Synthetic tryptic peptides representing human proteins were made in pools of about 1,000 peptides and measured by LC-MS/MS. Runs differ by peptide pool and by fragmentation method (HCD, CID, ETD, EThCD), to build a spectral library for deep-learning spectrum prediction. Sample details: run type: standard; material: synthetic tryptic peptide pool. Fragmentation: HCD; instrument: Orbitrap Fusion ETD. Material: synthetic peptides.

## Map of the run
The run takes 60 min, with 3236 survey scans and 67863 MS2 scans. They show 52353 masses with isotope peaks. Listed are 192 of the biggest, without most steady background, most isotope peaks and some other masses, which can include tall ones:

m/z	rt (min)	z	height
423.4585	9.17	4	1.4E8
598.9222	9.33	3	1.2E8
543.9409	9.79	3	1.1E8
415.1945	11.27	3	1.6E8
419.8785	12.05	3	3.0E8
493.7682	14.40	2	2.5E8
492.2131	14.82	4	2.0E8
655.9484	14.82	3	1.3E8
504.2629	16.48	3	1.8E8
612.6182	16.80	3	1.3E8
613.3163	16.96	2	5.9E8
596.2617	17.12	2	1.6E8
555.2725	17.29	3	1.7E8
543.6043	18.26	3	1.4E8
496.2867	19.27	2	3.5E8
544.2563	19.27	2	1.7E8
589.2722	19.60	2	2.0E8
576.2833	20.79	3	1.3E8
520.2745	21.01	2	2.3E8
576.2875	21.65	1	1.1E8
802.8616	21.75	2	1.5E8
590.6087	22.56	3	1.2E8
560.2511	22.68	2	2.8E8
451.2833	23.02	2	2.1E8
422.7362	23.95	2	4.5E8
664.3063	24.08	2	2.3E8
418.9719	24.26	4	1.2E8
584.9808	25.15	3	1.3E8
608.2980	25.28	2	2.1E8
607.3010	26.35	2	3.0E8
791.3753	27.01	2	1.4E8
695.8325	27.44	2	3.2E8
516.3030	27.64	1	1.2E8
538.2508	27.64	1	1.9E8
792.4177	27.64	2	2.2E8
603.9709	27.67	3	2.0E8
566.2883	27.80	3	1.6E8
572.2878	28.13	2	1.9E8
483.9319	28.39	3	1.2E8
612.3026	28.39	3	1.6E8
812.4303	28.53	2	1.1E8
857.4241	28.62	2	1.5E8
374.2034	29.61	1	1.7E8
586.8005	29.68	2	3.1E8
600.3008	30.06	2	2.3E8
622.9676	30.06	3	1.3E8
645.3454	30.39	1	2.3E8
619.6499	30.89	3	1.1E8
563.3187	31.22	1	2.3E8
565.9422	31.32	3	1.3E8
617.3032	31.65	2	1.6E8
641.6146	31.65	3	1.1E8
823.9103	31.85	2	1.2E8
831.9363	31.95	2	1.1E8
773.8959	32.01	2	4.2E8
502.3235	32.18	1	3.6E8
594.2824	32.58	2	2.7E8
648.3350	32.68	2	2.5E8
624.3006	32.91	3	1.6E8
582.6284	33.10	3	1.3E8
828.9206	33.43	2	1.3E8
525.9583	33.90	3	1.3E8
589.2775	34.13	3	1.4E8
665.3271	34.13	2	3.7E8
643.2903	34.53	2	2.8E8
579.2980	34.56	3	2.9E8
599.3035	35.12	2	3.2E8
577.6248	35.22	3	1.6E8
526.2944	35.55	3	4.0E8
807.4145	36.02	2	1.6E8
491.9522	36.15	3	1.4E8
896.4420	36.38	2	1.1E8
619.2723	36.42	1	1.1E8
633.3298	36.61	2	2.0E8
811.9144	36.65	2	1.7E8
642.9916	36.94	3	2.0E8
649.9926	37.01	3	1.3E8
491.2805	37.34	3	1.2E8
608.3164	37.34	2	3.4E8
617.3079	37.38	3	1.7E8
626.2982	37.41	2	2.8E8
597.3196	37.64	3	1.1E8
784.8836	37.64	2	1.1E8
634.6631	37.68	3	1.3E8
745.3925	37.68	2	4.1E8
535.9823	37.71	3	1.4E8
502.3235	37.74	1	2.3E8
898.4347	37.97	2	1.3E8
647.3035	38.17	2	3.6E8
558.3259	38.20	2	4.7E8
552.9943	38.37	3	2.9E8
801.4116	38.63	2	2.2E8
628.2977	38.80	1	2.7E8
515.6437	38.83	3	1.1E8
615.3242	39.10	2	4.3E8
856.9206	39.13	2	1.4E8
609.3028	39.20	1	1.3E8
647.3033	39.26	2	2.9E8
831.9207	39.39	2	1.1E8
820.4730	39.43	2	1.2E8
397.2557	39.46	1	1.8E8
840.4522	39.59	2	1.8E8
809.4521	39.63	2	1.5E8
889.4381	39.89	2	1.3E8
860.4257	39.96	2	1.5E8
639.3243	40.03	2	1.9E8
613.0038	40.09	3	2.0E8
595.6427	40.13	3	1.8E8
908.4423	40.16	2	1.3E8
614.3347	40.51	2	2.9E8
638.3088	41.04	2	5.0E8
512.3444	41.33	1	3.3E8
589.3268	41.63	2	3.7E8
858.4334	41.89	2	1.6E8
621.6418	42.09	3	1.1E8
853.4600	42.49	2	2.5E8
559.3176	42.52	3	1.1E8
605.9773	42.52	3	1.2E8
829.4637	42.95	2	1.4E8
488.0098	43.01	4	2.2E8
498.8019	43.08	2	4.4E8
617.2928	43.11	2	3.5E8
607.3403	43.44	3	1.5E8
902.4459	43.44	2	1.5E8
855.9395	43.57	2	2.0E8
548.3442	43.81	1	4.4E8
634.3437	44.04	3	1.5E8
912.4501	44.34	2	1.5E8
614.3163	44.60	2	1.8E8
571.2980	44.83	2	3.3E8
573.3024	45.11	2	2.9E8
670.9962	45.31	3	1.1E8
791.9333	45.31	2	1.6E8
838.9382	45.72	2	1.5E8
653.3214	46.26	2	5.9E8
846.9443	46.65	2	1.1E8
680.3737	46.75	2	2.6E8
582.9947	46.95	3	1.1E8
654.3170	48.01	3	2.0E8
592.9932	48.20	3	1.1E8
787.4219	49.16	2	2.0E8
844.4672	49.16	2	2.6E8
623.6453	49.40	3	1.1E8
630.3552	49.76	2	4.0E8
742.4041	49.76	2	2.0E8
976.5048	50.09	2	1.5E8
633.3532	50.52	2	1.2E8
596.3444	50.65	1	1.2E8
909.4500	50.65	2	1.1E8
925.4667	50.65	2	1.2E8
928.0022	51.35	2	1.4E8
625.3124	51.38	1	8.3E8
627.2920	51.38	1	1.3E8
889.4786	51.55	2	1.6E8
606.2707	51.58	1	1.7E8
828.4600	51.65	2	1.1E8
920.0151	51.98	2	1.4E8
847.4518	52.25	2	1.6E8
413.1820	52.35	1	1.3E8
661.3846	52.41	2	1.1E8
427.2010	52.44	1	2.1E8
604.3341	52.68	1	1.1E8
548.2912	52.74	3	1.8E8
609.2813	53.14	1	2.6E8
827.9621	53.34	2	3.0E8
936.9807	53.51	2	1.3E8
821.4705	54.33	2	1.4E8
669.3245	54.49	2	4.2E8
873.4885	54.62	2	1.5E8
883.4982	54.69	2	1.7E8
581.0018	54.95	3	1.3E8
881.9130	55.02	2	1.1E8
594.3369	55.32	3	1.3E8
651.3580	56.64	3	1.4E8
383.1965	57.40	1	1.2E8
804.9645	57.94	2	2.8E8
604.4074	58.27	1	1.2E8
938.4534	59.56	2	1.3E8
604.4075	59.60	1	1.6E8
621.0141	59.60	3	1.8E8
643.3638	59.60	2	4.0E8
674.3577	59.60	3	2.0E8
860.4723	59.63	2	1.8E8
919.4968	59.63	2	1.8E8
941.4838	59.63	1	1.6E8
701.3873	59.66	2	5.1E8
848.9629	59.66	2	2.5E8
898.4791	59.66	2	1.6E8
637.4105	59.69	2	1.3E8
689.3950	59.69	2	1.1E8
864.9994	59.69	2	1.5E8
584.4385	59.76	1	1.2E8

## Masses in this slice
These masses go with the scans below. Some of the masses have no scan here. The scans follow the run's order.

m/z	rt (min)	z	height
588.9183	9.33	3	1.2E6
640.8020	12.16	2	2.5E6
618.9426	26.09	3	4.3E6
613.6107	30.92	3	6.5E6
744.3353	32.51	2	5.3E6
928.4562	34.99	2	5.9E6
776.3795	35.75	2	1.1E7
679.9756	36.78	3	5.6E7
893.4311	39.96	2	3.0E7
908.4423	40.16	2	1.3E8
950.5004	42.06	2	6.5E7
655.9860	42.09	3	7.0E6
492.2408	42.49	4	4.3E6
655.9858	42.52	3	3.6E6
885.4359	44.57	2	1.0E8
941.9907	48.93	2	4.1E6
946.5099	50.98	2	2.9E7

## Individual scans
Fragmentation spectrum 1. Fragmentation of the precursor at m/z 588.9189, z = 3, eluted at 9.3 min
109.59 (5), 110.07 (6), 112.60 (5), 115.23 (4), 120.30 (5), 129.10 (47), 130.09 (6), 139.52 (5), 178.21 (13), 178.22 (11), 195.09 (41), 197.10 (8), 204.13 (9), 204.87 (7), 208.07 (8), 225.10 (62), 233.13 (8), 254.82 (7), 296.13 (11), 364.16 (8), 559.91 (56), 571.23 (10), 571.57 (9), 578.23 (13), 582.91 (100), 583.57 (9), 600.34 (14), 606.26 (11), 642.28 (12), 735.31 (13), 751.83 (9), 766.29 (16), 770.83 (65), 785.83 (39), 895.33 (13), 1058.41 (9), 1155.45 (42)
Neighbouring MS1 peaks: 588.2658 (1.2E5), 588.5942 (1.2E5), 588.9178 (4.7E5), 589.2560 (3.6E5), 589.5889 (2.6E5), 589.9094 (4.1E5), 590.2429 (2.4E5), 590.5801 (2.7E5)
Rank 1: THGGEKPYEC[+57.0215]NQC[+57.0215]GK
Match confidence: 0.98
Also possible: n/a
Fragment ions:
109.59 5 n/a
110.07 6 imm H
112.60 5 n/a
115.23 4 n/a
120.30 5 n/a
129.10 47 y1-18
130.09 6 y1-17
139.52 5 n/a
178.21 13 n/a
178.22 11 n/a
195.09 41 n/a
197.10 8 n/a
204.13 9 y2
204.87 7 n/a
208.07 8 n/a
225.10 62 n/a
233.13 8 n/a
254.82 7 n/a
296.13 11 b3
364.16 8 y3
559.91 56 n/a
571.23 10 b10-18^2
571.57 9 n/a
578.23 13 y9^2
582.91 100 prec-18^3
583.57 9 n/a
600.34 14 n/a
606.26 11 y5
642.28 12 y10^2
735.31 13 y12^2
751.83 9 n/a
766.29 16 y6
770.83 65 n/a
785.83 39 n/a
895.33 13 y7
1058.41 9 y8
1155.45 42 y9

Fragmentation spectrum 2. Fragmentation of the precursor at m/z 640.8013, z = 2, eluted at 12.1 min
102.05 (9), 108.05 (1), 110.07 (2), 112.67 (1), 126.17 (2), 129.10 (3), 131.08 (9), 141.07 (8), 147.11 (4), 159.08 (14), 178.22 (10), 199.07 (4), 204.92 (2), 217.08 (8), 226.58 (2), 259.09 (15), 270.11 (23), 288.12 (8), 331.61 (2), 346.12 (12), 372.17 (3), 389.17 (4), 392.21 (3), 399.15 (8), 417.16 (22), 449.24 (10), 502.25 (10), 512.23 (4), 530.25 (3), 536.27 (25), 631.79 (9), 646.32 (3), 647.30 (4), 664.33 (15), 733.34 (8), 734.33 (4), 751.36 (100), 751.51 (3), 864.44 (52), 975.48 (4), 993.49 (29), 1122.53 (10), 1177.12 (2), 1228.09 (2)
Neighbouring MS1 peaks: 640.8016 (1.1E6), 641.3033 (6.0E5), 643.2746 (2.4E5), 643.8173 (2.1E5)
Rank 1: ASEELSQSGGSTK
Match confidence: 0.99
Also possible: n/a
Fragment ions:
102.05 9 imm E
108.05 1 n/a
110.07 2 n/a
112.67 1 n/a
126.17 2 n/a
129.10 3 y1-18
131.08 9 a2
141.07 8 b2-18
147.11 4 y1
159.08 14 b2
178.22 10 n/a
199.07 4 int. SE-18
204.92 2 n/a
217.08 8 int. SE
226.58 2 n/a
259.09 15 int. EE
270.11 23 b3-18
288.12 8 b3
331.61 2 n/a
346.12 12 int. SEE
372.17 3 int. EEL
389.17 4 a4
392.21 3 y4
399.15 8 b4-18
417.16 22 b4
449.24 10 y5
502.25 10 a5
512.23 4 b5-18
530.25 3 b5
536.27 25 y6
631.79 9 prec-18^2
646.32 3 y7-18
647.30 4 y7-17
664.33 15 y7
733.34 8 y8-18
734.33 4 y8-17
751.36 100 y8
751.51 3 n/a
864.44 52 y9
975.48 4 y10-18
993.49 29 y10
1122.53 10 y11
1177.12 2 n/a
1228.09 2 n/a

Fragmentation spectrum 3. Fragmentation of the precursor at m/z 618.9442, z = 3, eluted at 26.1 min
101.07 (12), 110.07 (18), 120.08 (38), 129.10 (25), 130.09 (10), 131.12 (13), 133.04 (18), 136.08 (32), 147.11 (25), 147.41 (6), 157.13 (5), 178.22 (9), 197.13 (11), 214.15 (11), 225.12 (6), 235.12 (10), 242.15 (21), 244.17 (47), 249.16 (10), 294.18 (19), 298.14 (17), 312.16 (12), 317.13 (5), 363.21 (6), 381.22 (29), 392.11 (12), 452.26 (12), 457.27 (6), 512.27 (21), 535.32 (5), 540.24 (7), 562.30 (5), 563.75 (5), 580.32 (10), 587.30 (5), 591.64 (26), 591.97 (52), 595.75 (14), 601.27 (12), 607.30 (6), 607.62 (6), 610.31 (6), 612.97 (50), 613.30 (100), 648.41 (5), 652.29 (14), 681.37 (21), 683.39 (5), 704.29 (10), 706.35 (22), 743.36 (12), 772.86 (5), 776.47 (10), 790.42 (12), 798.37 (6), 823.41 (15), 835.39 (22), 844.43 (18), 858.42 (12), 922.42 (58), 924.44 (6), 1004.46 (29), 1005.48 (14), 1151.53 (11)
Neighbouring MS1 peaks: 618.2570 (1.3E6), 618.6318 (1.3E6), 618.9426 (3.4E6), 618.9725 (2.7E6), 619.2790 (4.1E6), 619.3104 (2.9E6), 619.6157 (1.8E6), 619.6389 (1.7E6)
Rank 1: LQDEM[+15.9949]AFC[+57.0215]YTQAPHK
Match confidence: 0.99
Also possible: n/a
Fragment ions:
101.07 12 imm Q
110.07 18 imm H
120.08 38 imm F
129.10 25 y1-18
130.09 10 y1-17
131.12 13 n/a
133.04 18 imm C(cam)
136.08 32 imm Y
147.11 25 y1
147.41 6 n/a
157.13 5 n/a
178.22 9 n/a
197.13 11 n/a
214.15 11 a2
225.12 6 b2-17
235.12 10 n/a
242.15 21 b2
244.17 47 n/a
249.16 10 n/a
294.18 19 n/a
298.14 17 n/a
312.16 12 n/a
317.13 5 n/a
363.21 6 y3-18
381.22 29 y3
392.11 12 int. DEM[+15.9949]
452.26 12 y4
457.27 6 n/a
512.27 21 n/a
535.32 5 n/a
540.24 7 n/a
562.30 5 n/a
563.75 5 n/a
580.32 10 y5
587.30 5 n/a
591.64 26 n/a
591.97 52 n/a
595.75 14 n/a
601.27 12 n/a
607.30 6 n/a
607.62 6 n/a
610.31 6 n/a
612.97 50 n/a
613.30 100 n/a
648.41 5 n/a
652.29 14 n/a
681.37 21 y6
683.39 5 n/a
704.29 10 b6
706.35 22 n/a
743.36 12 n/a
772.86 5 n/a
776.47 10 n/a
790.42 12 n/a
798.37 6 n/a
823.41 15 n/a
835.39 22 n/a
844.43 18 y7
858.42 12 n/a
922.42 58 n/a
924.44 6 n/a
1004.46 29 y8
1005.48 14 y8 13C
1151.53 11 y9

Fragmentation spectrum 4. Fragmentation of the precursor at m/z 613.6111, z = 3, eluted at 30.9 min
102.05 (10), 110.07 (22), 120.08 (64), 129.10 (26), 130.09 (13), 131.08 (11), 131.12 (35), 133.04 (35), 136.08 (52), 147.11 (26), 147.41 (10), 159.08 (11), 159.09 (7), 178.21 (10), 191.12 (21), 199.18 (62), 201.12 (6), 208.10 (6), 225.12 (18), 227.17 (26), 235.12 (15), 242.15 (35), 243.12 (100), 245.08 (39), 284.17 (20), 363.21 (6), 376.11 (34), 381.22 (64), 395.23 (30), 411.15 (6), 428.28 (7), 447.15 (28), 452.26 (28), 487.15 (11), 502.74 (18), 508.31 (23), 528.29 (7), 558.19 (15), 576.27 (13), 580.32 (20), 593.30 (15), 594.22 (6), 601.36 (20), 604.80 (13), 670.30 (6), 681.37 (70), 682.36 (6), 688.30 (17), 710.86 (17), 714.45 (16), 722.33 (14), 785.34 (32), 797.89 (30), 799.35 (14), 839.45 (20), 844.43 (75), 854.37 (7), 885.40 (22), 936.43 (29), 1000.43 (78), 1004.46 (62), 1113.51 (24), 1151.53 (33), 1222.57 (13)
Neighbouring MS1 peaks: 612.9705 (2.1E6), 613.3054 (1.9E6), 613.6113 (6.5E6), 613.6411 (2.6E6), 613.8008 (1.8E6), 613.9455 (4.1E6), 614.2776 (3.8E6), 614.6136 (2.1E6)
Compared with scan 3, this peptide measures about 16.00 Da lighter. Shared peaks include that scan's y1, y3, y4, y5, y6, y7, y8 and y9. Moved by the same mass: scan 3's b6 to 688.30.
Rank 1: LQDEMAFC[+57.0215]YTQAPHK
Match confidence: 0.99
Also possible: n/a
Fragment ions:
102.05 10 imm E
110.07 22 imm H
120.08 64 imm F
129.10 26 y1-18
130.09 13 y1-17
131.08 11 n/a
131.12 35 n/a
133.04 35 imm C(cam)
136.08 52 imm Y
147.11 26 y1
147.41 10 n/a
159.08 11 n/a
159.09 7 n/a
178.21 10 n/a
191.12 21 y3^2
199.18 62 n/a
201.12 6 n/a
208.10 6 n/a
225.12 18 b2-17
227.17 26 n/a
235.12 15 int. PH
242.15 35 b2
243.12 100 n/a
245.08 39 int. DE
284.17 20 y2
363.21 6 y3-18
376.11 34 int. DEM
381.22 64 y3
395.23 30 n/a
411.15 6 n/a
428.28 7 n/a
447.15 28 int. DEMA
452.26 28 y4
487.15 11 n/a
502.74 18 y8^2
508.31 23 n/a
528.29 7 n/a
558.19 15 n/a
576.27 13 y9^2
580.32 20 y5
593.30 15 n/a
594.22 6 n/a
601.36 20 n/a
604.80 13 n/a
670.30 6 b6-18
681.37 70 y6
682.36 6 n/a
688.30 17 b6
710.86 17 n/a
714.45 16 n/a
722.33 14 n/a
785.34 32 n/a
797.89 30 n/a
799.35 14 y13^2
839.45 20 n/a
844.43 75 y7
854.37 7 y14-18^2
885.40 22 n/a
936.43 29 n/a
1000.43 78 n/a
1004.46 62 y8
1113.51 24 n/a
1151.53 33 y9
1222.57 13 y10

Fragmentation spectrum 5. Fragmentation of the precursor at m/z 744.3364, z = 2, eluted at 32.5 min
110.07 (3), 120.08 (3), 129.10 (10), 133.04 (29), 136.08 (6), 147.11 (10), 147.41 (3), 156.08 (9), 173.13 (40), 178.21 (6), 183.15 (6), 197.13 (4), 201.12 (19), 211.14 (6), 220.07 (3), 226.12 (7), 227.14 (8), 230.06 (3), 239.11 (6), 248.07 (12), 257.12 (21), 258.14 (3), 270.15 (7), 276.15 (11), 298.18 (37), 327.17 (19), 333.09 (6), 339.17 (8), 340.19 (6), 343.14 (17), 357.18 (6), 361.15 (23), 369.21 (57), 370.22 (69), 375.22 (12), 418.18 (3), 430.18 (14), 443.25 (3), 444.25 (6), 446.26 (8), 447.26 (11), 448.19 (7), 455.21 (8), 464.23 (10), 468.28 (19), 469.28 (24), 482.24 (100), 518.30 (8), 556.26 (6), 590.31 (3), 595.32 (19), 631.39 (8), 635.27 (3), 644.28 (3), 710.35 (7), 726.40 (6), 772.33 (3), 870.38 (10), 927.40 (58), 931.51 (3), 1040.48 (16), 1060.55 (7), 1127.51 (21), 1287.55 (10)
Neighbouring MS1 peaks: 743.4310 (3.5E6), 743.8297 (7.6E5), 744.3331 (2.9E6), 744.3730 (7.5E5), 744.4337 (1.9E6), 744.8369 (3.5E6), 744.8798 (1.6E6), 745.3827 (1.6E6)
Rank 1: SIC[+57.0215]SLGC[+57.0215]DLPQTH
Match confidence: 0.99
Also possible: n/a
Fragment ions:
110.07 3 imm H
120.08 3 n/a
129.10 10 n/a
133.04 29 imm C(cam)
136.08 6 n/a
147.11 10 n/a
147.41 3 n/a
156.08 9 y1
173.13 40 a2
178.21 6 n/a
183.15 6 int. LP-28
197.13 4 n/a
201.12 19 b2
211.14 6 int. LP
220.07 3 int. C[+57.0215]S-28
226.12 7 int. PQ
227.14 8 n/a
230.06 3 int. C[+57.0215]S-18
239.11 6 y2-18
248.07 12 int. C[+57.0215]S
257.12 21 y2
258.14 3 int. SLG
270.15 7 n/a
276.15 11 n/a
298.18 37 n/a
327.17 19 int. PQT
333.09 6 int. GC[+57.0215]D
339.17 8 n/a
340.19 6 n/a
343.14 17 b3-18
357.18 6 n/a
361.15 23 b3
369.21 57 n/a
370.22 69 n/a
375.22 12 n/a
418.18 3 int. C[+57.0215]SLG
430.18 14 b4-18
443.25 3 n/a
444.25 6 n/a
446.26 8 n/a
447.26 11 n/a
448.19 7 b4
455.21 8 n/a
464.23 10 y4-18
468.28 19 n/a
469.28 24 n/a
482.24 100 y4
518.30 8 n/a
556.26 6 n/a
590.31 3 n/a
595.32 19 y5
631.39 8 n/a
635.27 3 y11-18^2
644.28 3 y11^2
710.35 7 y6
726.40 6 n/a
772.33 3 n/a
870.38 10 y7
927.40 58 y8
931.51 3 n/a
1040.48 16 y9
1060.55 7 n/a
1127.51 21 y10
1287.55 10 y11

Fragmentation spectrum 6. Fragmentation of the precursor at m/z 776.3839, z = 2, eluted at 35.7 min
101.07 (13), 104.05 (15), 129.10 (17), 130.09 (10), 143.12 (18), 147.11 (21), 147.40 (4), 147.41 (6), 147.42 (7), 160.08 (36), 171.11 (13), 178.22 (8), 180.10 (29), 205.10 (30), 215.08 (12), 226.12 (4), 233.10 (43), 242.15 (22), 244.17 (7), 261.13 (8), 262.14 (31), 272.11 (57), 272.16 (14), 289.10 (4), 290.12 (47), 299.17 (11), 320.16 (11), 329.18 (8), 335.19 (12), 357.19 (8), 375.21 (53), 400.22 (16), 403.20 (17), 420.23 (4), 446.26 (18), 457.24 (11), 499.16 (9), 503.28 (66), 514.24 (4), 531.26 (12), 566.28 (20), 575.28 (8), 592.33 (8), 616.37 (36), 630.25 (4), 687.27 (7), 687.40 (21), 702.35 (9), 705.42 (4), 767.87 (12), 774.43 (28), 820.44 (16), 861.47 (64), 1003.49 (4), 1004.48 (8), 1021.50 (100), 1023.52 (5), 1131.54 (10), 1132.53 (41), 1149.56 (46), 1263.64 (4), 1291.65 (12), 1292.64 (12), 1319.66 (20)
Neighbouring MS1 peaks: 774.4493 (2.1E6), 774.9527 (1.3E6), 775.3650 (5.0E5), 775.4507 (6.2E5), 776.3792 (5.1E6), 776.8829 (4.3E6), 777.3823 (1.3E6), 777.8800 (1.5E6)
Rank 1: MTGLQC[+57.0215]SSALGALDK
Match confidence: 0.90
Also possible: n/a
Fragment ions:
101.07 13 imm Q
104.05 15 imm M
129.10 17 y1-18
130.09 10 y1-17
143.12 18 int. GL-28
147.11 21 y1
147.40 4 n/a
147.41 6 n/a
147.42 7 n/a
160.08 36 n/a
171.11 13 int. GL
178.22 8 n/a
180.10 29 n/a
205.10 30 a2
215.08 12 b2-18
226.12 4 n/a
233.10 43 b2
242.15 22 int. LQ
244.17 7 n/a
261.13 8 n/a
262.14 31 y2
272.11 57 b3-18
272.16 14 int. TGL
289.10 4 int. QC[+57.0215]
290.12 47 b3
299.17 11 int. GLQ
320.16 11 n/a
329.18 8 int. SALG
335.19 12 n/a
357.19 8 n/a
375.21 53 a4
400.22 16 int. TGLQ
403.20 17 b4
420.23 4 n/a
446.26 18 y4
457.24 11 n/a
499.16 9 n/a
503.28 66 y5
514.24 4 n/a
531.26 12 b5
566.28 20 y11-18^2
575.28 8 y11^2
592.33 8 n/a
616.37 36 y6
630.25 4 n/a
687.27 7 n/a
687.40 21 y7
702.35 9 y14-17^2
705.42 4 n/a
767.87 12 n/a
774.43 28 y8
820.44 16 n/a
861.47 64 y9
1003.49 4 y10-18
1004.48 8 n/a
1021.50 100 y10
1023.52 5 n/a
1131.54 10 y11-18
1132.53 41 y11-17
1149.56 46 y11
1263.64 4 n/a
1291.65 12 n/a
1292.64 12 n/a
1319.66 20 y13

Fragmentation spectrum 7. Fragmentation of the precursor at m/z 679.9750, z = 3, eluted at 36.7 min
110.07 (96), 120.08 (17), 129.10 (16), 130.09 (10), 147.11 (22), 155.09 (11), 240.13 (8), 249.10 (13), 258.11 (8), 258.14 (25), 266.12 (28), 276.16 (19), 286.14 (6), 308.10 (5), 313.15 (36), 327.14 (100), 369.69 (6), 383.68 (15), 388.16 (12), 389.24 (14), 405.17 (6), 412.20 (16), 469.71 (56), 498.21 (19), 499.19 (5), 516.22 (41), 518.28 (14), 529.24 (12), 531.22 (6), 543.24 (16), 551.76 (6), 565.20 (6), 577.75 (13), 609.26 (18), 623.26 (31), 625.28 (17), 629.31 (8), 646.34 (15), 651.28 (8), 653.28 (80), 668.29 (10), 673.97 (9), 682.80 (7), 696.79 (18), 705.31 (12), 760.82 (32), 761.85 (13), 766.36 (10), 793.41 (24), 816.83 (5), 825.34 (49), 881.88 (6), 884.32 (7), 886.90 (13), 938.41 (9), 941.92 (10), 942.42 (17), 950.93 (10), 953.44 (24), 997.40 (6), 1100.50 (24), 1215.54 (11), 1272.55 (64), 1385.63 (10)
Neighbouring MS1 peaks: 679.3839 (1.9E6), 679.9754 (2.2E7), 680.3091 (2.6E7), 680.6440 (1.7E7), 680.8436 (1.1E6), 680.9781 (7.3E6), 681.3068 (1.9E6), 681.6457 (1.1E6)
Rank 1: HQSYHIGDFC[+57.0215]FQEIEK
Match confidence: 0.99
Also possible: n/a
Fragment ions:
110.07 96 imm H
120.08 17 imm F
129.10 16 y1-18
130.09 10 y1-17
147.11 22 y1
155.09 11 n/a
240.13 8 n/a
249.10 13 b2-17
258.11 8 int. QE
258.14 25 y2-18
266.12 28 b2
276.16 19 y2
286.14 6 int. IGD
308.10 5 int. FC[+57.0215]
313.15 36 n/a
327.14 100 b5^2
369.69 6 n/a
383.68 15 b6^2
388.16 12 int. SYH
389.24 14 y3
405.17 6 int. FQE
412.20 16 b7^2
469.71 56 b8^2
498.21 19 b4-18
499.19 5 b4-17
516.22 41 b4
518.28 14 y4
529.24 12 n/a
531.22 6 n/a
543.24 16 b9^2
551.76 6 n/a
565.20 6 int. C[+57.0215]FQE
577.75 13 n/a
609.26 18 n/a
623.26 31 b10^2
625.28 17 a5
629.31 8 y5-17
646.34 15 y5
651.28 8 n/a
653.28 80 b5
668.29 10 n/a
673.97 9 prec-18^3
682.80 7 n/a
696.79 18 b11^2
705.31 12 n/a
760.82 32 b12^2
761.85 13 y12^2
766.36 10 b6
793.41 24 y6
816.83 5 b13-17^2
825.34 49 b13^2
881.88 6 b14^2
884.32 7 n/a
886.90 13 y14^2
938.41 9 b8
941.92 10 y15-18^2
942.42 17 y15-17^2
950.93 10 y15^2
953.44 24 y7
997.40 6 n/a
1100.50 24 y8
1215.54 11 y9
1272.55 64 y10
1385.63 10 y11

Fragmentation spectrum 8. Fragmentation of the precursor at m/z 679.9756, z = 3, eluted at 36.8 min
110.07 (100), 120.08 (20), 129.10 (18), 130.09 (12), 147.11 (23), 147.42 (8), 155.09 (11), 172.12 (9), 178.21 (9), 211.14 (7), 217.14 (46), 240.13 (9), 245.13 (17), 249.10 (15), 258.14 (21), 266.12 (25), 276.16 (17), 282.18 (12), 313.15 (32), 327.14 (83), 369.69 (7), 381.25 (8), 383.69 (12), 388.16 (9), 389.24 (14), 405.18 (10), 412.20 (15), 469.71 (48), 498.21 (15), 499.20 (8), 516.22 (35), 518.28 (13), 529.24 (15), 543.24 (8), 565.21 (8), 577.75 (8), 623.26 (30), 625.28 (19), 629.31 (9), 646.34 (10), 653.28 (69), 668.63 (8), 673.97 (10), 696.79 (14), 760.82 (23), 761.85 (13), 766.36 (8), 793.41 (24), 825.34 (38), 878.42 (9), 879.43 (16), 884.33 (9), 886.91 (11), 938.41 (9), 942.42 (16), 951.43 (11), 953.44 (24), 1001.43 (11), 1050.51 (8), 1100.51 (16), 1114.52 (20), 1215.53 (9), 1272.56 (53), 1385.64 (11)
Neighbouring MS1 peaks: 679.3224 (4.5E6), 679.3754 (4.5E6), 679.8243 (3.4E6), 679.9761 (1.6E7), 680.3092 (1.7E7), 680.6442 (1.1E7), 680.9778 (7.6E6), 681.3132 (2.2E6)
Same precursor as scan 7 and at about the same time. The peaks in common include scan 7's y6, y7, y8, y9, y10, y11, y12^2 and y14^2.
Rank 1: HQSYHIGDFC[+57.0215]FQEIEK
Match confidence: 0.99
Also possible: n/a
Fragment ions:
110.07 100 imm H
120.08 20 imm F
129.10 18 y1-18
130.09 12 y1-17
147.11 23 y1
147.42 8 n/a
155.09 11 n/a
172.12 9 n/a
178.21 9 n/a
211.14 7 n/a
217.14 46 n/a
240.13 9 n/a
245.13 17 n/a
249.10 15 b2-17
258.14 21 y2-18
266.12 25 b2
276.16 17 y2
282.18 12 n/a
313.15 32 n/a
327.14 83 b5^2
369.69 7 n/a
381.25 8 n/a
383.69 12 b6^2
388.16 9 int. SYH
389.24 14 y3
405.18 10 int. FQE
412.20 15 b7^2
469.71 48 b8^2
498.21 15 b4-18
499.20 8 n/a
516.22 35 b4
518.28 13 y4
529.24 15 n/a
543.24 8 b9^2
565.21 8 int. C[+57.0215]FQE
577.75 8 n/a
623.26 30 b10^2
625.28 19 a5
629.31 9 y5-17
646.34 10 y5
653.28 69 b5
668.63 8 n/a
673.97 10 prec-18^3
696.79 14 b11^2
760.82 23 b12^2
761.85 13 y12^2
766.36 8 b6
793.41 24 y6
825.34 38 b13^2
878.42 9 n/a
879.43 16 n/a
884.33 9 n/a
886.91 11 y14^2
938.41 9 b8
942.42 16 y15-17^2
951.43 11 n/a
953.44 24 y7
1001.43 11 n/a
1050.51 8 n/a
1100.51 16 y8
1114.52 20 n/a
1215.53 9 y9
1272.56 53 y10
1385.64 11 y11

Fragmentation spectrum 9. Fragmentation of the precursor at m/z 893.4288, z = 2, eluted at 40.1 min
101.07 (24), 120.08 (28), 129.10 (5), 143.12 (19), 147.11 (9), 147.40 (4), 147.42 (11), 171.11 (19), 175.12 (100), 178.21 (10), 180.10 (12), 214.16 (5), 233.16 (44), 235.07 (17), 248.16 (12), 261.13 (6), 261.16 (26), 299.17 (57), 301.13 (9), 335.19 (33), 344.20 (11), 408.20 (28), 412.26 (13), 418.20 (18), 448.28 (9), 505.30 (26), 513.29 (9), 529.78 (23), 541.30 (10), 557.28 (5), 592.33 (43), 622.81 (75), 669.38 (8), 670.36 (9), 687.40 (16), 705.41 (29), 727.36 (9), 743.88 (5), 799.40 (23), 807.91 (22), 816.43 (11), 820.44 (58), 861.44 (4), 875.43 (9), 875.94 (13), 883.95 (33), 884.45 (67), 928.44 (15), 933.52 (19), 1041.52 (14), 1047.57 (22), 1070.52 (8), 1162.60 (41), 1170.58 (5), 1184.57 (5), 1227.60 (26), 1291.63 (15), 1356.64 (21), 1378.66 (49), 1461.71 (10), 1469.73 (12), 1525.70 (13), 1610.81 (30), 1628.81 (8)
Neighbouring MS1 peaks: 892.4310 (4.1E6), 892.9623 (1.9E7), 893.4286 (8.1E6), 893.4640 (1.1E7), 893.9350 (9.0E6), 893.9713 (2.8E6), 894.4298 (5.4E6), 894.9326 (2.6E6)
Rank 1: FLM[+15.9949]SEDNIDLSGLSTK
Match confidence: 0.99
Also possible: n/a
Fragment ions:
101.07 24 n/a
120.08 28 imm F
129.10 5 y1-18
143.12 19 n/a
147.11 9 y1
147.40 4 n/a
147.42 11 n/a
171.11 19 n/a
175.12 100 n/a
178.21 10 n/a
180.10 12 n/a
214.16 5 n/a
233.16 44 a2
235.07 17 int. M[+15.9949]S
248.16 12 y2
261.13 6 int. LM[+15.9949]
261.16 26 b2
299.17 57 n/a
301.13 9 n/a
335.19 33 y3
344.20 11 b3-64
408.20 28 b3
412.26 13 n/a
418.20 18 n/a
448.28 9 y4
505.30 26 y5
513.29 9 n/a
529.78 23 n/a
541.30 10 n/a
557.28 5 n/a
592.33 43 y6
622.81 75 n/a
669.38 8 n/a
670.36 9 n/a
687.40 16 y7-18
705.41 29 y7
727.36 9 n/a
743.88 5 n/a
799.40 23 n/a
807.91 22 n/a
816.43 11 n/a
820.44 58 y8
861.44 4 prec-64^2
875.43 9 n/a
875.94 13 n/a
883.95 33 n/a
884.45 67 n/a
928.44 15 n/a
933.52 19 y9
1041.52 14 n/a
1047.57 22 y10
1070.52 8 n/a
1162.60 41 y11
1170.58 5 n/a
1184.57 5 n/a
1227.60 26 n/a
1291.63 15 y12
1356.64 21 n/a
1378.66 49 y13
1461.71 10 y14-64
1469.73 12 n/a
1525.70 13 y14
1610.81 30 n/a
1628.81 8 n/a
Likely also present: GLQLEGELEELRQDR (2+), giving 171.11 = b2 | 175.12 = y1 | 299.17 = b3 | 412.26 = b4 | 418.20 = y3 | 541.30 = b5 | 727.36 = b7 | 816.43 = y6 | 1610.81 = b14

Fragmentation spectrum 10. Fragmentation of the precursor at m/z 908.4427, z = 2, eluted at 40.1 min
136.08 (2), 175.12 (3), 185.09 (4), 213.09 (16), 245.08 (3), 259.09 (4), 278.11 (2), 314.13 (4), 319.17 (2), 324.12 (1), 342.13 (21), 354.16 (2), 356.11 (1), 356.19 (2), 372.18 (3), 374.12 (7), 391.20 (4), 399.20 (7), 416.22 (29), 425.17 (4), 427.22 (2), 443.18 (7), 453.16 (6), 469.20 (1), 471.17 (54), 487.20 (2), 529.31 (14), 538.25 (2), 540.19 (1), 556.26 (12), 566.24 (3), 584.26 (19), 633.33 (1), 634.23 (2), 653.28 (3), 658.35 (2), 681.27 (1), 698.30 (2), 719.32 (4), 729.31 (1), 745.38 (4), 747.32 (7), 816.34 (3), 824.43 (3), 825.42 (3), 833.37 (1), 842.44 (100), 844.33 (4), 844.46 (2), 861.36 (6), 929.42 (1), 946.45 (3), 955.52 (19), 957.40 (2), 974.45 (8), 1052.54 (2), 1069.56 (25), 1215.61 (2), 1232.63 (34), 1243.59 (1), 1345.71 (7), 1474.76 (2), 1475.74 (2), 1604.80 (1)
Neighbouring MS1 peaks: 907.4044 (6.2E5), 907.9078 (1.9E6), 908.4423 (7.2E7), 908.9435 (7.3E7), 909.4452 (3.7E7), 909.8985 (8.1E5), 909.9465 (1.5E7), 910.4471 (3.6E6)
Rank 1: PDEEIYNLPSELPGSR
Match confidence: 0.99
Also possible: n/a
Fragment ions:
136.08 2 imm Y
175.12 3 y1
185.09 4 a2
213.09 16 b2
245.08 3 int. DE
259.09 4 int. EE
278.11 2 int. YN
314.13 4 a3
319.17 2 y3
324.12 1 b3-18
342.13 21 b3
354.16 2 int. EEI-18
356.11 1 int. DEE-18
356.19 2 n/a
372.18 3 int. EEI
374.12 7 int. DEE
391.20 4 int. IYN
399.20 7 y4-17
416.22 29 y4
425.17 4 n/a
427.22 2 int. LPSE
443.18 7 a4
453.16 6 b4-18
469.20 1 n/a
471.17 54 b4
487.20 2 int. DEEI
529.31 14 y5
538.25 2 n/a
540.19 1 n/a
556.26 12 a5
566.24 3 b5-18
584.26 19 b5
633.33 1 n/a
634.23 2 n/a
653.28 3 n/a
658.35 2 y6
681.27 1 n/a
698.30 2 n/a
719.32 4 a6
729.31 1 b6-18
745.38 4 y7
747.32 7 b6
816.34 3 n/a
824.43 3 y8-18
825.42 3 y8-17
833.37 1 a7
842.44 100 y8
844.33 4 b7-17
844.46 2 n/a
861.36 6 b7
929.42 1 n/a
946.45 3 a8
955.52 19 y9
957.40 2 n/a
974.45 8 b8
1052.54 2 y10-17
1069.56 25 y10
1215.61 2 y11-17
1232.63 34 y11
1243.59 1 n/a
1345.71 7 y12
1474.76 2 y13
1475.74 2 y13 13C
1604.80 1 n/a

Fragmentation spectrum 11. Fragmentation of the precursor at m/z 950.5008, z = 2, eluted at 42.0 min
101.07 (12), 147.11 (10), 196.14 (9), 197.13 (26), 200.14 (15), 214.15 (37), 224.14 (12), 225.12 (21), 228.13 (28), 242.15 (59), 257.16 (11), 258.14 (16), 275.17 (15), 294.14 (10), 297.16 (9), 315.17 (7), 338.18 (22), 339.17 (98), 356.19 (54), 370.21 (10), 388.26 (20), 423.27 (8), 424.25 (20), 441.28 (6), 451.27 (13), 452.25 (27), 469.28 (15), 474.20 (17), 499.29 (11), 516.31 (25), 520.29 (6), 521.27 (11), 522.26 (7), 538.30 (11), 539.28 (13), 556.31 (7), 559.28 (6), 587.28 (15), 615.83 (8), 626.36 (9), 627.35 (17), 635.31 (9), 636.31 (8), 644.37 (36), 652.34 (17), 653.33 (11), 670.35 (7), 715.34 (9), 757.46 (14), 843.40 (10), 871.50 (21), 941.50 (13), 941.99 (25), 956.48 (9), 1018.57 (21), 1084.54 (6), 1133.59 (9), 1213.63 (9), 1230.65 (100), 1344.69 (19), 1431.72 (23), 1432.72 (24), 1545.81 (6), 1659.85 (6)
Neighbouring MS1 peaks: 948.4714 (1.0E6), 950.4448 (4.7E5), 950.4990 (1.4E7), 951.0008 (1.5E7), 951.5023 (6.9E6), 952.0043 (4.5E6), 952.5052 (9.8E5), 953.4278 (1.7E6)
Rank 1: QLNLSNPDFNIQQLQK
Match confidence: 0.99
Also possible: n/a
Fragment ions:
101.07 12 a1
147.11 10 y1
196.14 9 n/a
197.13 26 n/a
200.14 15 int. LN-28
214.15 37 a2
224.14 12 b2-18
225.12 21 b2-17
228.13 28 int. LN
242.15 59 b2
257.16 11 y2-18
258.14 16 y2-17
275.17 15 y2
294.14 10 n/a
297.16 9 int. NLS-18
315.17 7 int. NLS
338.18 22 b3-18
339.17 98 b3-17
356.19 54 b3
370.21 10 int. IQQ
388.26 20 y3
423.27 8 n/a
424.25 20 n/a
441.28 6 a4
451.27 13 b4-18
452.25 27 b4-17
469.28 15 b4
474.20 17 int. NPDF
499.29 11 y4-17
516.31 25 y4
520.29 6 n/a
521.27 11 n/a
522.26 7 n/a
538.30 11 b5-18
539.28 13 b5-17
556.31 7 b5
559.28 6 n/a
587.28 15 int. PDFNI
615.83 8 y10^2
626.36 9 n/a
627.35 17 y5-17
635.31 9 n/a
636.31 8 n/a
644.37 36 y5
652.34 17 b6-18
653.33 11 b6-18 13C
670.35 7 b6
715.34 9 int. PDFNIQ
757.46 14 y6
843.40 10 n/a
871.50 21 y7
941.50 13 prec-18^2
941.99 25 prec-18^2 13C
956.48 9 n/a
1018.57 21 y8
1084.54 6 n/a
1133.59 9 y9
1213.63 9 y10-17
1230.65 100 y10
1344.69 19 y11
1431.72 23 y12
1432.72 24 y12 13C
1545.81 6 n/a
1659.85 6 n/a

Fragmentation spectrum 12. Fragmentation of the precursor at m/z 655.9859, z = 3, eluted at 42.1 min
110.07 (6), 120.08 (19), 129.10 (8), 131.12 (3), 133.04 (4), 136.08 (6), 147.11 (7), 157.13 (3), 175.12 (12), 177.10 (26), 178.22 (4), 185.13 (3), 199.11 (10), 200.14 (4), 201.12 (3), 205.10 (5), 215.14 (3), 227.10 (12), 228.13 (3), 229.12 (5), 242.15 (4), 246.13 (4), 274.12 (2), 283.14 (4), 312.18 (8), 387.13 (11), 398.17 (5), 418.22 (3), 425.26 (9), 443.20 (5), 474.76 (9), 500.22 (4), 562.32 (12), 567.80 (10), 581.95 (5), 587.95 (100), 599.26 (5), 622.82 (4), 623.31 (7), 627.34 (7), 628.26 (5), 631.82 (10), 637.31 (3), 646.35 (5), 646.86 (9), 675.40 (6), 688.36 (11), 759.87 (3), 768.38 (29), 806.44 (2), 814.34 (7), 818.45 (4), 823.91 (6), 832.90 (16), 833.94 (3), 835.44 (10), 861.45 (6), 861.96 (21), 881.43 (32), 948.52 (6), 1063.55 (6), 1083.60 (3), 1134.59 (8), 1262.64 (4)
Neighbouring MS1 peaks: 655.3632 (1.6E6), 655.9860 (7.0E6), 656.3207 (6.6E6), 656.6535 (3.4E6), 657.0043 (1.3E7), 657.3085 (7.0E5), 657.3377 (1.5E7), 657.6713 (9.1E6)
Rank 1: GFPEC[+57.0215]LQADIC[+57.0215]LHLHR
Match confidence: 0.99
Also possible: n/a
Fragment ions:
110.07 6 imm H
120.08 19 imm F
129.10 8 n/a
131.12 3 n/a
133.04 4 imm C(cam)
136.08 6 n/a
147.11 7 n/a
157.13 3 n/a
175.12 12 y1
177.10 26 a2
178.22 4 n/a
185.13 3 n/a
199.11 10 int. PE-28
200.14 4 n/a
201.12 3 int. DI-28
205.10 5 b2
215.14 3 n/a
227.10 12 int. PE
228.13 3 n/a
229.12 5 int. DI
242.15 4 int. LQ
246.13 4 int. C[+57.0215]L-28
274.12 2 int. C[+57.0215]L
283.14 4 n/a
312.18 8 y2
387.13 11 int. PEC[+57.0215]
398.17 5 n/a
418.22 3 y6^2
425.26 9 y3
443.20 5 n/a
474.76 9 y7^2
500.22 4 int. PEC[+57.0215]L
562.32 12 y4
567.80 10 y9^2
581.95 5 n/a
587.95 100 y14^3
599.26 5 n/a
622.82 4 y10-18^2
623.31 7 y10-17^2
627.34 7 n/a
628.26 5 n/a
631.82 10 y10^2
637.31 3 n/a
646.35 5 n/a
646.86 9 n/a
675.40 6 y5
688.36 11 y11^2
759.87 3 y12-17^2
768.38 29 y12^2
806.44 2 n/a
814.34 7 b7-18
818.45 4 n/a
823.91 6 y13-18^2
832.90 16 y13^2
833.94 3 n/a
835.44 10 y6
861.45 6 n/a
861.96 21 n/a
881.43 32 y14^2
948.52 6 y7
1063.55 6 y8
1083.60 3 n/a
1134.59 8 y9
1262.64 4 y10

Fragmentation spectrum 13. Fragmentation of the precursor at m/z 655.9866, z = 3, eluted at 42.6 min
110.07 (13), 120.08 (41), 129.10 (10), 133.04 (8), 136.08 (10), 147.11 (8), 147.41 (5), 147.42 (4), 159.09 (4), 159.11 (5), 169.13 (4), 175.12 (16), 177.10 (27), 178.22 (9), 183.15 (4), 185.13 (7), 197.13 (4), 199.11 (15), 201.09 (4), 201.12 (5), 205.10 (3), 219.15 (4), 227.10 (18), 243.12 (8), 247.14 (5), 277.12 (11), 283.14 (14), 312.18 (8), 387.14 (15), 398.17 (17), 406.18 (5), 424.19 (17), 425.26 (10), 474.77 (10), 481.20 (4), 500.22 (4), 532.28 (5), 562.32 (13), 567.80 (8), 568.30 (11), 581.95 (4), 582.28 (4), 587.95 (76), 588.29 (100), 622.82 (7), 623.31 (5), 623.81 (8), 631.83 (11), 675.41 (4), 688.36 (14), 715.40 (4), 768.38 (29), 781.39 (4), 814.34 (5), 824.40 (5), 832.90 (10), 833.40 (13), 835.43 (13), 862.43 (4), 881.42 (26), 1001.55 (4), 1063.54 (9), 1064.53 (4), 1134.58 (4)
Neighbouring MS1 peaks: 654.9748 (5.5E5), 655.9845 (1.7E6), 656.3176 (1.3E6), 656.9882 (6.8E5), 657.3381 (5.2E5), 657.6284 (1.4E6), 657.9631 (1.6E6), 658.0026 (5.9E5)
Same precursor as scan 12. The peaks in common include scan 12's y9, y9^2, y10^2, y11^2, y12^2, y13^2, y14^2 and y14^3.
Rank 1: GFPEC[+57.0215]LQADIC[+57.0215]LHLHR
Match confidence: 0.99
Also possible: n/a
Fragment ions:
110.07 13 imm H
120.08 41 imm F
129.10 10 n/a
133.04 8 imm C(cam)
136.08 10 n/a
147.11 8 n/a
147.41 5 n/a
147.42 4 n/a
159.09 4 n/a
159.11 5 n/a
169.13 4 n/a
175.12 16 y1
177.10 27 a2
178.22 9 n/a
183.15 4 n/a
185.13 7 n/a
197.13 4 n/a
199.11 15 n/a
201.09 4 n/a
201.12 5 n/a
205.10 3 b2
219.15 4 n/a
227.10 18 n/a
243.12 8 n/a
247.14 5 n/a
277.12 11 n/a
283.14 14 n/a
312.18 8 y2
387.14 15 int. PEC[+57.0215]
398.17 17 n/a
406.18 5 n/a
424.19 17 n/a
425.26 10 y3
474.77 10 y7^2
481.20 4 n/a
500.22 4 int. PEC[+57.0215]L
532.28 5 y8^2
562.32 13 y4
567.80 8 y9^2
568.30 11 y9^2 13C
581.95 4 n/a
582.28 4 n/a
587.95 76 y14^3
588.29 100 y14^3 13C
622.82 7 y10-18^2
623.31 5 y10-17^2
623.81 8 n/a
631.83 11 y10^2
675.41 4 y5
688.36 14 y11^2
715.40 4 n/a
768.38 29 y12^2
781.39 4 n/a
814.34 5 b7-18
824.40 5 y13-17^2
832.90 10 y13^2
833.40 13 y13^2 13C
835.43 13 y6
862.43 4 n/a
881.42 26 y14^2
1001.55 4 n/a
1063.54 9 y8
1064.53 4 y8 13C
1134.58 4 y9

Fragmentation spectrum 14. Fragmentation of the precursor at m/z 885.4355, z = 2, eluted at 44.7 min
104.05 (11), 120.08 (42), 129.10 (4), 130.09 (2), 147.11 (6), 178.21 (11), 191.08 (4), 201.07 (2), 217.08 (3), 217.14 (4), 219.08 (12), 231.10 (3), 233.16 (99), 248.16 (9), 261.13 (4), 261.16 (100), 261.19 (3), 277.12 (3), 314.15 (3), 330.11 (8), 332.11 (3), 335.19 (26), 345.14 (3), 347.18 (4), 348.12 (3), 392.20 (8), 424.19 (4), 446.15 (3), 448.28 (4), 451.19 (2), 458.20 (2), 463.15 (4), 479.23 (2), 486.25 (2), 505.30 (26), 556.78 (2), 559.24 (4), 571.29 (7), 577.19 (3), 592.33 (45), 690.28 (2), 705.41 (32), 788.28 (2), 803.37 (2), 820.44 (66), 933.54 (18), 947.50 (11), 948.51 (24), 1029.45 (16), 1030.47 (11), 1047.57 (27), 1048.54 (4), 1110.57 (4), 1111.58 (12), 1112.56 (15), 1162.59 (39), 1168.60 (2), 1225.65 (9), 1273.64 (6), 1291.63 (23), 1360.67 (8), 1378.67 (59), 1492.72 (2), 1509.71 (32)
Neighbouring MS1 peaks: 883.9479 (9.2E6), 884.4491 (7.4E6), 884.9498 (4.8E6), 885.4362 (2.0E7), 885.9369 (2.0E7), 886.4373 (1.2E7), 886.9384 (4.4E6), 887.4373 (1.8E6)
Compared with scan 9, this peptide measures about 15.99 Da lighter. The peaks in common include that scan's y5, y6, y7, y8, y10, y11, y12 and y13. Moved by the same mass: scan 9's b3 to 392.20, y14 to 1509.71.
Rank 1: FLMSEDNIDLSGLSTK
Match confidence: 0.99
Also possible: n/a
Fragment ions:
104.05 11 imm M
120.08 42 imm F
129.10 4 y1-18
130.09 2 y1-17
147.11 6 y1
178.21 11 n/a
191.08 4 int. MS-28
201.07 2 int. MS-18
217.08 3 int. SE
217.14 4 n/a
219.08 12 int. MS
231.10 3 n/a
233.16 99 a2
248.16 9 y2
261.13 4 n/a
261.16 100 b2
261.19 3 n/a
277.12 3 n/a
314.15 3 n/a
330.11 8 int. MSE-18
332.11 3 int. SED
335.19 26 y3
345.14 3 n/a
347.18 4 n/a
348.12 3 int. MSE
392.20 8 b3
424.19 4 n/a
446.15 3 int. SEDN
448.28 4 y4
451.19 2 n/a
458.20 2 n/a
463.15 4 int. MSED
479.23 2 b4
486.25 2 n/a
505.30 26 y5
556.78 2 n/a
559.24 4 n/a
571.29 7 n/a
577.19 3 n/a
592.33 45 y6
690.28 2 n/a
705.41 32 y7
788.28 2 n/a
803.37 2 n/a
820.44 66 y8
933.54 18 n/a
947.50 11 n/a
948.51 24 n/a
1029.45 16 n/a
1030.47 11 n/a
1047.57 27 y10
1048.54 4 n/a
1110.57 4 n/a
1111.58 12 n/a
1112.56 15 n/a
1162.59 39 y11
1168.60 2 n/a
1225.65 9 n/a
1273.64 6 y12-18
1291.63 23 y12
1360.67 8 y13-18
1378.67 59 y13
1492.72 2 n/a
1509.71 32 y14

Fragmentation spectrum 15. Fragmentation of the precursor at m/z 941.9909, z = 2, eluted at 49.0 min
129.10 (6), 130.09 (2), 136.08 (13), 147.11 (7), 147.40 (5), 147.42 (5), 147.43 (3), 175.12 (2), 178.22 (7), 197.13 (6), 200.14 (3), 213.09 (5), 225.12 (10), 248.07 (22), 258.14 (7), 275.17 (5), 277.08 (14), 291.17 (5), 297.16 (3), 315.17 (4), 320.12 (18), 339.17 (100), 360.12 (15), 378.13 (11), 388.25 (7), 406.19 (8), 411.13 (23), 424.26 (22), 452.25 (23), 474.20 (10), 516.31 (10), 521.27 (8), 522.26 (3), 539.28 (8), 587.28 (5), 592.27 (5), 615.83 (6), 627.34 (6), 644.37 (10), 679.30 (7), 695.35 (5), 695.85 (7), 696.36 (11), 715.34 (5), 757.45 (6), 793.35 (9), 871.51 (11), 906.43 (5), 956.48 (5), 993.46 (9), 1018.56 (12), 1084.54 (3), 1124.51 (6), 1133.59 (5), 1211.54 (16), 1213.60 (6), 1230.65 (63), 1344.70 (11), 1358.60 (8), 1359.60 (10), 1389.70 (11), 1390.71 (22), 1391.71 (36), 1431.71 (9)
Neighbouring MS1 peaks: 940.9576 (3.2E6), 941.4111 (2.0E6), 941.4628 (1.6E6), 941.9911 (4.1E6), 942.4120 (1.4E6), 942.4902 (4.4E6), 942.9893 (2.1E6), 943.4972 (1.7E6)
Against scan 11, this peptide measures about 17.02 Da lighter. Recurring here: that scan's y5, y6, y8, y9, y10, y10^2, y11 and y12. Shifted by that mass: that scan's b2 to 225.12, b3 to 339.17, b4 to 452.25, b5 to 539.28.
Rank 1: [-17.0265]-QLNLSNPDFNIQQLQK
Match confidence: 0.99
Also possible: n/a
Fragment ions:
129.10 6 y1-18
130.09 2 y1-17
136.08 13 n/a
147.11 7 y1
147.40 5 n/a
147.42 5 n/a
147.43 3 n/a
175.12 2 n/a
178.22 7 n/a
197.13 6 a2
200.14 3 n/a
213.09 5 int. PD
225.12 10 b2
248.07 22 n/a
258.14 7 y2-17
275.17 5 y2
277.08 14 n/a
291.17 5 n/a
297.16 3 int. NLS-18
315.17 4 int. NLS
320.12 18 n/a
339.17 100 b3
360.12 15 n/a
378.13 11 n/a
388.25 7 y3
406.19 8 n/a
411.13 23 n/a
424.26 22 a4
452.25 23 b4
474.20 10 int. NPDF
516.31 10 y4
521.27 8 b5-18
522.26 3 b5-17
539.28 8 b5
587.28 5 int. PDFNI
592.27 5 n/a
615.83 6 y10^2
627.34 6 y5-17
644.37 10 y5
679.30 7 n/a
695.35 5 n/a
695.85 7 n/a
696.36 11 n/a
715.34 5 int. PDFNIQ
757.45 6 y6
793.35 9 n/a
871.51 11 n/a
906.43 5 n/a
956.48 5 n/a
993.46 9 n/a
1018.56 12 y8
1084.54 3 n/a
1124.51 6 n/a
1133.59 5 y9
1211.54 16 n/a
1213.60 6 n/a
1230.65 63 y10
1344.70 11 y11
1358.60 8 n/a
1359.60 10 n/a
1389.70 11 n/a
1390.71 22 n/a
1391.71 36 n/a
1431.71 9 y12
Likely also present: SC[+57.0215]YLFSMSLNSWDGSK (2+), giving 248.07 = b2 | 291.17 = y3 | 406.19 = y4 | 411.13 = b3 | 592.27 = y5 | 679.30 = y6 | 793.35 = y7 | 906.43 = y8 | 993.46 = y9 | 1124.51 = y10 | 1211.54 = y11 | 1358.60 = y12

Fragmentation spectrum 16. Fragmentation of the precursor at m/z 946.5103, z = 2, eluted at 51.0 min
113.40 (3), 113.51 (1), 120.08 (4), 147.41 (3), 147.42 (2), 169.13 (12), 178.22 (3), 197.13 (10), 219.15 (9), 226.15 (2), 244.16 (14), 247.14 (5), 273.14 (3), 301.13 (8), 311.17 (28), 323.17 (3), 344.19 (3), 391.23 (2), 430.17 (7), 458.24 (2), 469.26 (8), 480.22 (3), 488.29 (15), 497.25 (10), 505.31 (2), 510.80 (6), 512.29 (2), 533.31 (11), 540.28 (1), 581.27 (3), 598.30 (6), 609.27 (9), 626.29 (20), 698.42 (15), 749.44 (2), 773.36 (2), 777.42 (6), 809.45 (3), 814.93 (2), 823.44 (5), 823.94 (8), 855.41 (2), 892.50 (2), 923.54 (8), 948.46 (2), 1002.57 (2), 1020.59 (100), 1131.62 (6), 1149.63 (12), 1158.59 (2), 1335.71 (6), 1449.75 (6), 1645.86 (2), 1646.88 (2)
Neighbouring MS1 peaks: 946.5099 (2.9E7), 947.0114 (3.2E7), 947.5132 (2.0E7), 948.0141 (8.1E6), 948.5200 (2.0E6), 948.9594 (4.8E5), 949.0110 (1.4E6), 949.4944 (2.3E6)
Rank 1: FVPVNWEPPQPLPFPK
Match confidence: 0.99
Also possible: n/a
Fragment ions:
113.40 3 n/a
113.51 1 n/a
120.08 4 imm F
147.41 3 n/a
147.42 2 n/a
169.13 12 int. VP-28
178.22 3 n/a
197.13 10 int. VP
219.15 9 a2
226.15 2 y2-18
244.16 14 y2
247.14 5 b2
273.14 3 int. NW-28
301.13 8 int. NW
311.17 28 int. PVN
323.17 3 int. PPQ
344.19 3 b3
391.23 2 y3
430.17 7 int. NWE
458.24 2 n/a
469.26 8 n/a
480.22 3 n/a
488.29 15 y4
497.25 10 int. PVNW
505.31 2 n/a
510.80 6 y9^2
512.29 2 n/a
533.31 11 int. PPQPL
540.28 1 b5-17
581.27 3 n/a
598.30 6 n/a
609.27 9 n/a
626.29 20 int. PVNWE
698.42 15 y6
749.44 2 n/a
773.36 2 n/a
777.42 6 n/a
809.45 3 y7-17
814.93 2 y14-17^2
823.44 5 y14^2
823.94 8 y14^2 13C
855.41 2 b7-17
892.50 2 n/a
923.54 8 y8
948.46 2 n/a
1002.57 2 n/a
1020.59 100 y9
1131.62 6 y10-18
1149.63 12 y10
1158.59 2 n/a
1335.71 6 y11
1449.75 6 y12
1645.86 2 y14
1646.88 2 y14 13C

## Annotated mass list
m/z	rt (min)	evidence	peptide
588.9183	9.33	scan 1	THGGEKPYEC[+57.0215]NQC[+57.0215]GK
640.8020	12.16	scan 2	ASEELSQSGGSTK
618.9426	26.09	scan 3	LQDEM[+15.9949]AFC[+57.0215]YTQAPHK
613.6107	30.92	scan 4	LQDEMAFC[+57.0215]YTQAPHK
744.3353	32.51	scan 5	SIC[+57.0215]SLGC[+57.0215]DLPQTH
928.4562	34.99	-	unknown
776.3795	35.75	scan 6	MTGLQC[+57.0215]SSALGALDK
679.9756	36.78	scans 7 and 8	HQSYHIGDFC[+57.0215]FQEIEK
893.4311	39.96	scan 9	FLM[+15.9949]SEDNIDLSGLSTK
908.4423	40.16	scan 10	PDEEIYNLPSELPGSR
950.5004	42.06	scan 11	QLNLSNPDFNIQQLQK
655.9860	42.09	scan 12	GFPEC[+57.0215]LQADIC[+57.0215]LHLHR
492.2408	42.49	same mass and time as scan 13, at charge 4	GFPEC[+57.0215]LQADIC[+57.0215]LHLHR
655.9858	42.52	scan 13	GFPEC[+57.0215]LQADIC[+57.0215]LHLHR
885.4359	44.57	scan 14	FLMSEDNIDLSGLSTK
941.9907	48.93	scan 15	[-17.0265]-QLNLSNPDFNIQQLQK
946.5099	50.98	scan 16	FVPVNWEPPQPLPFPK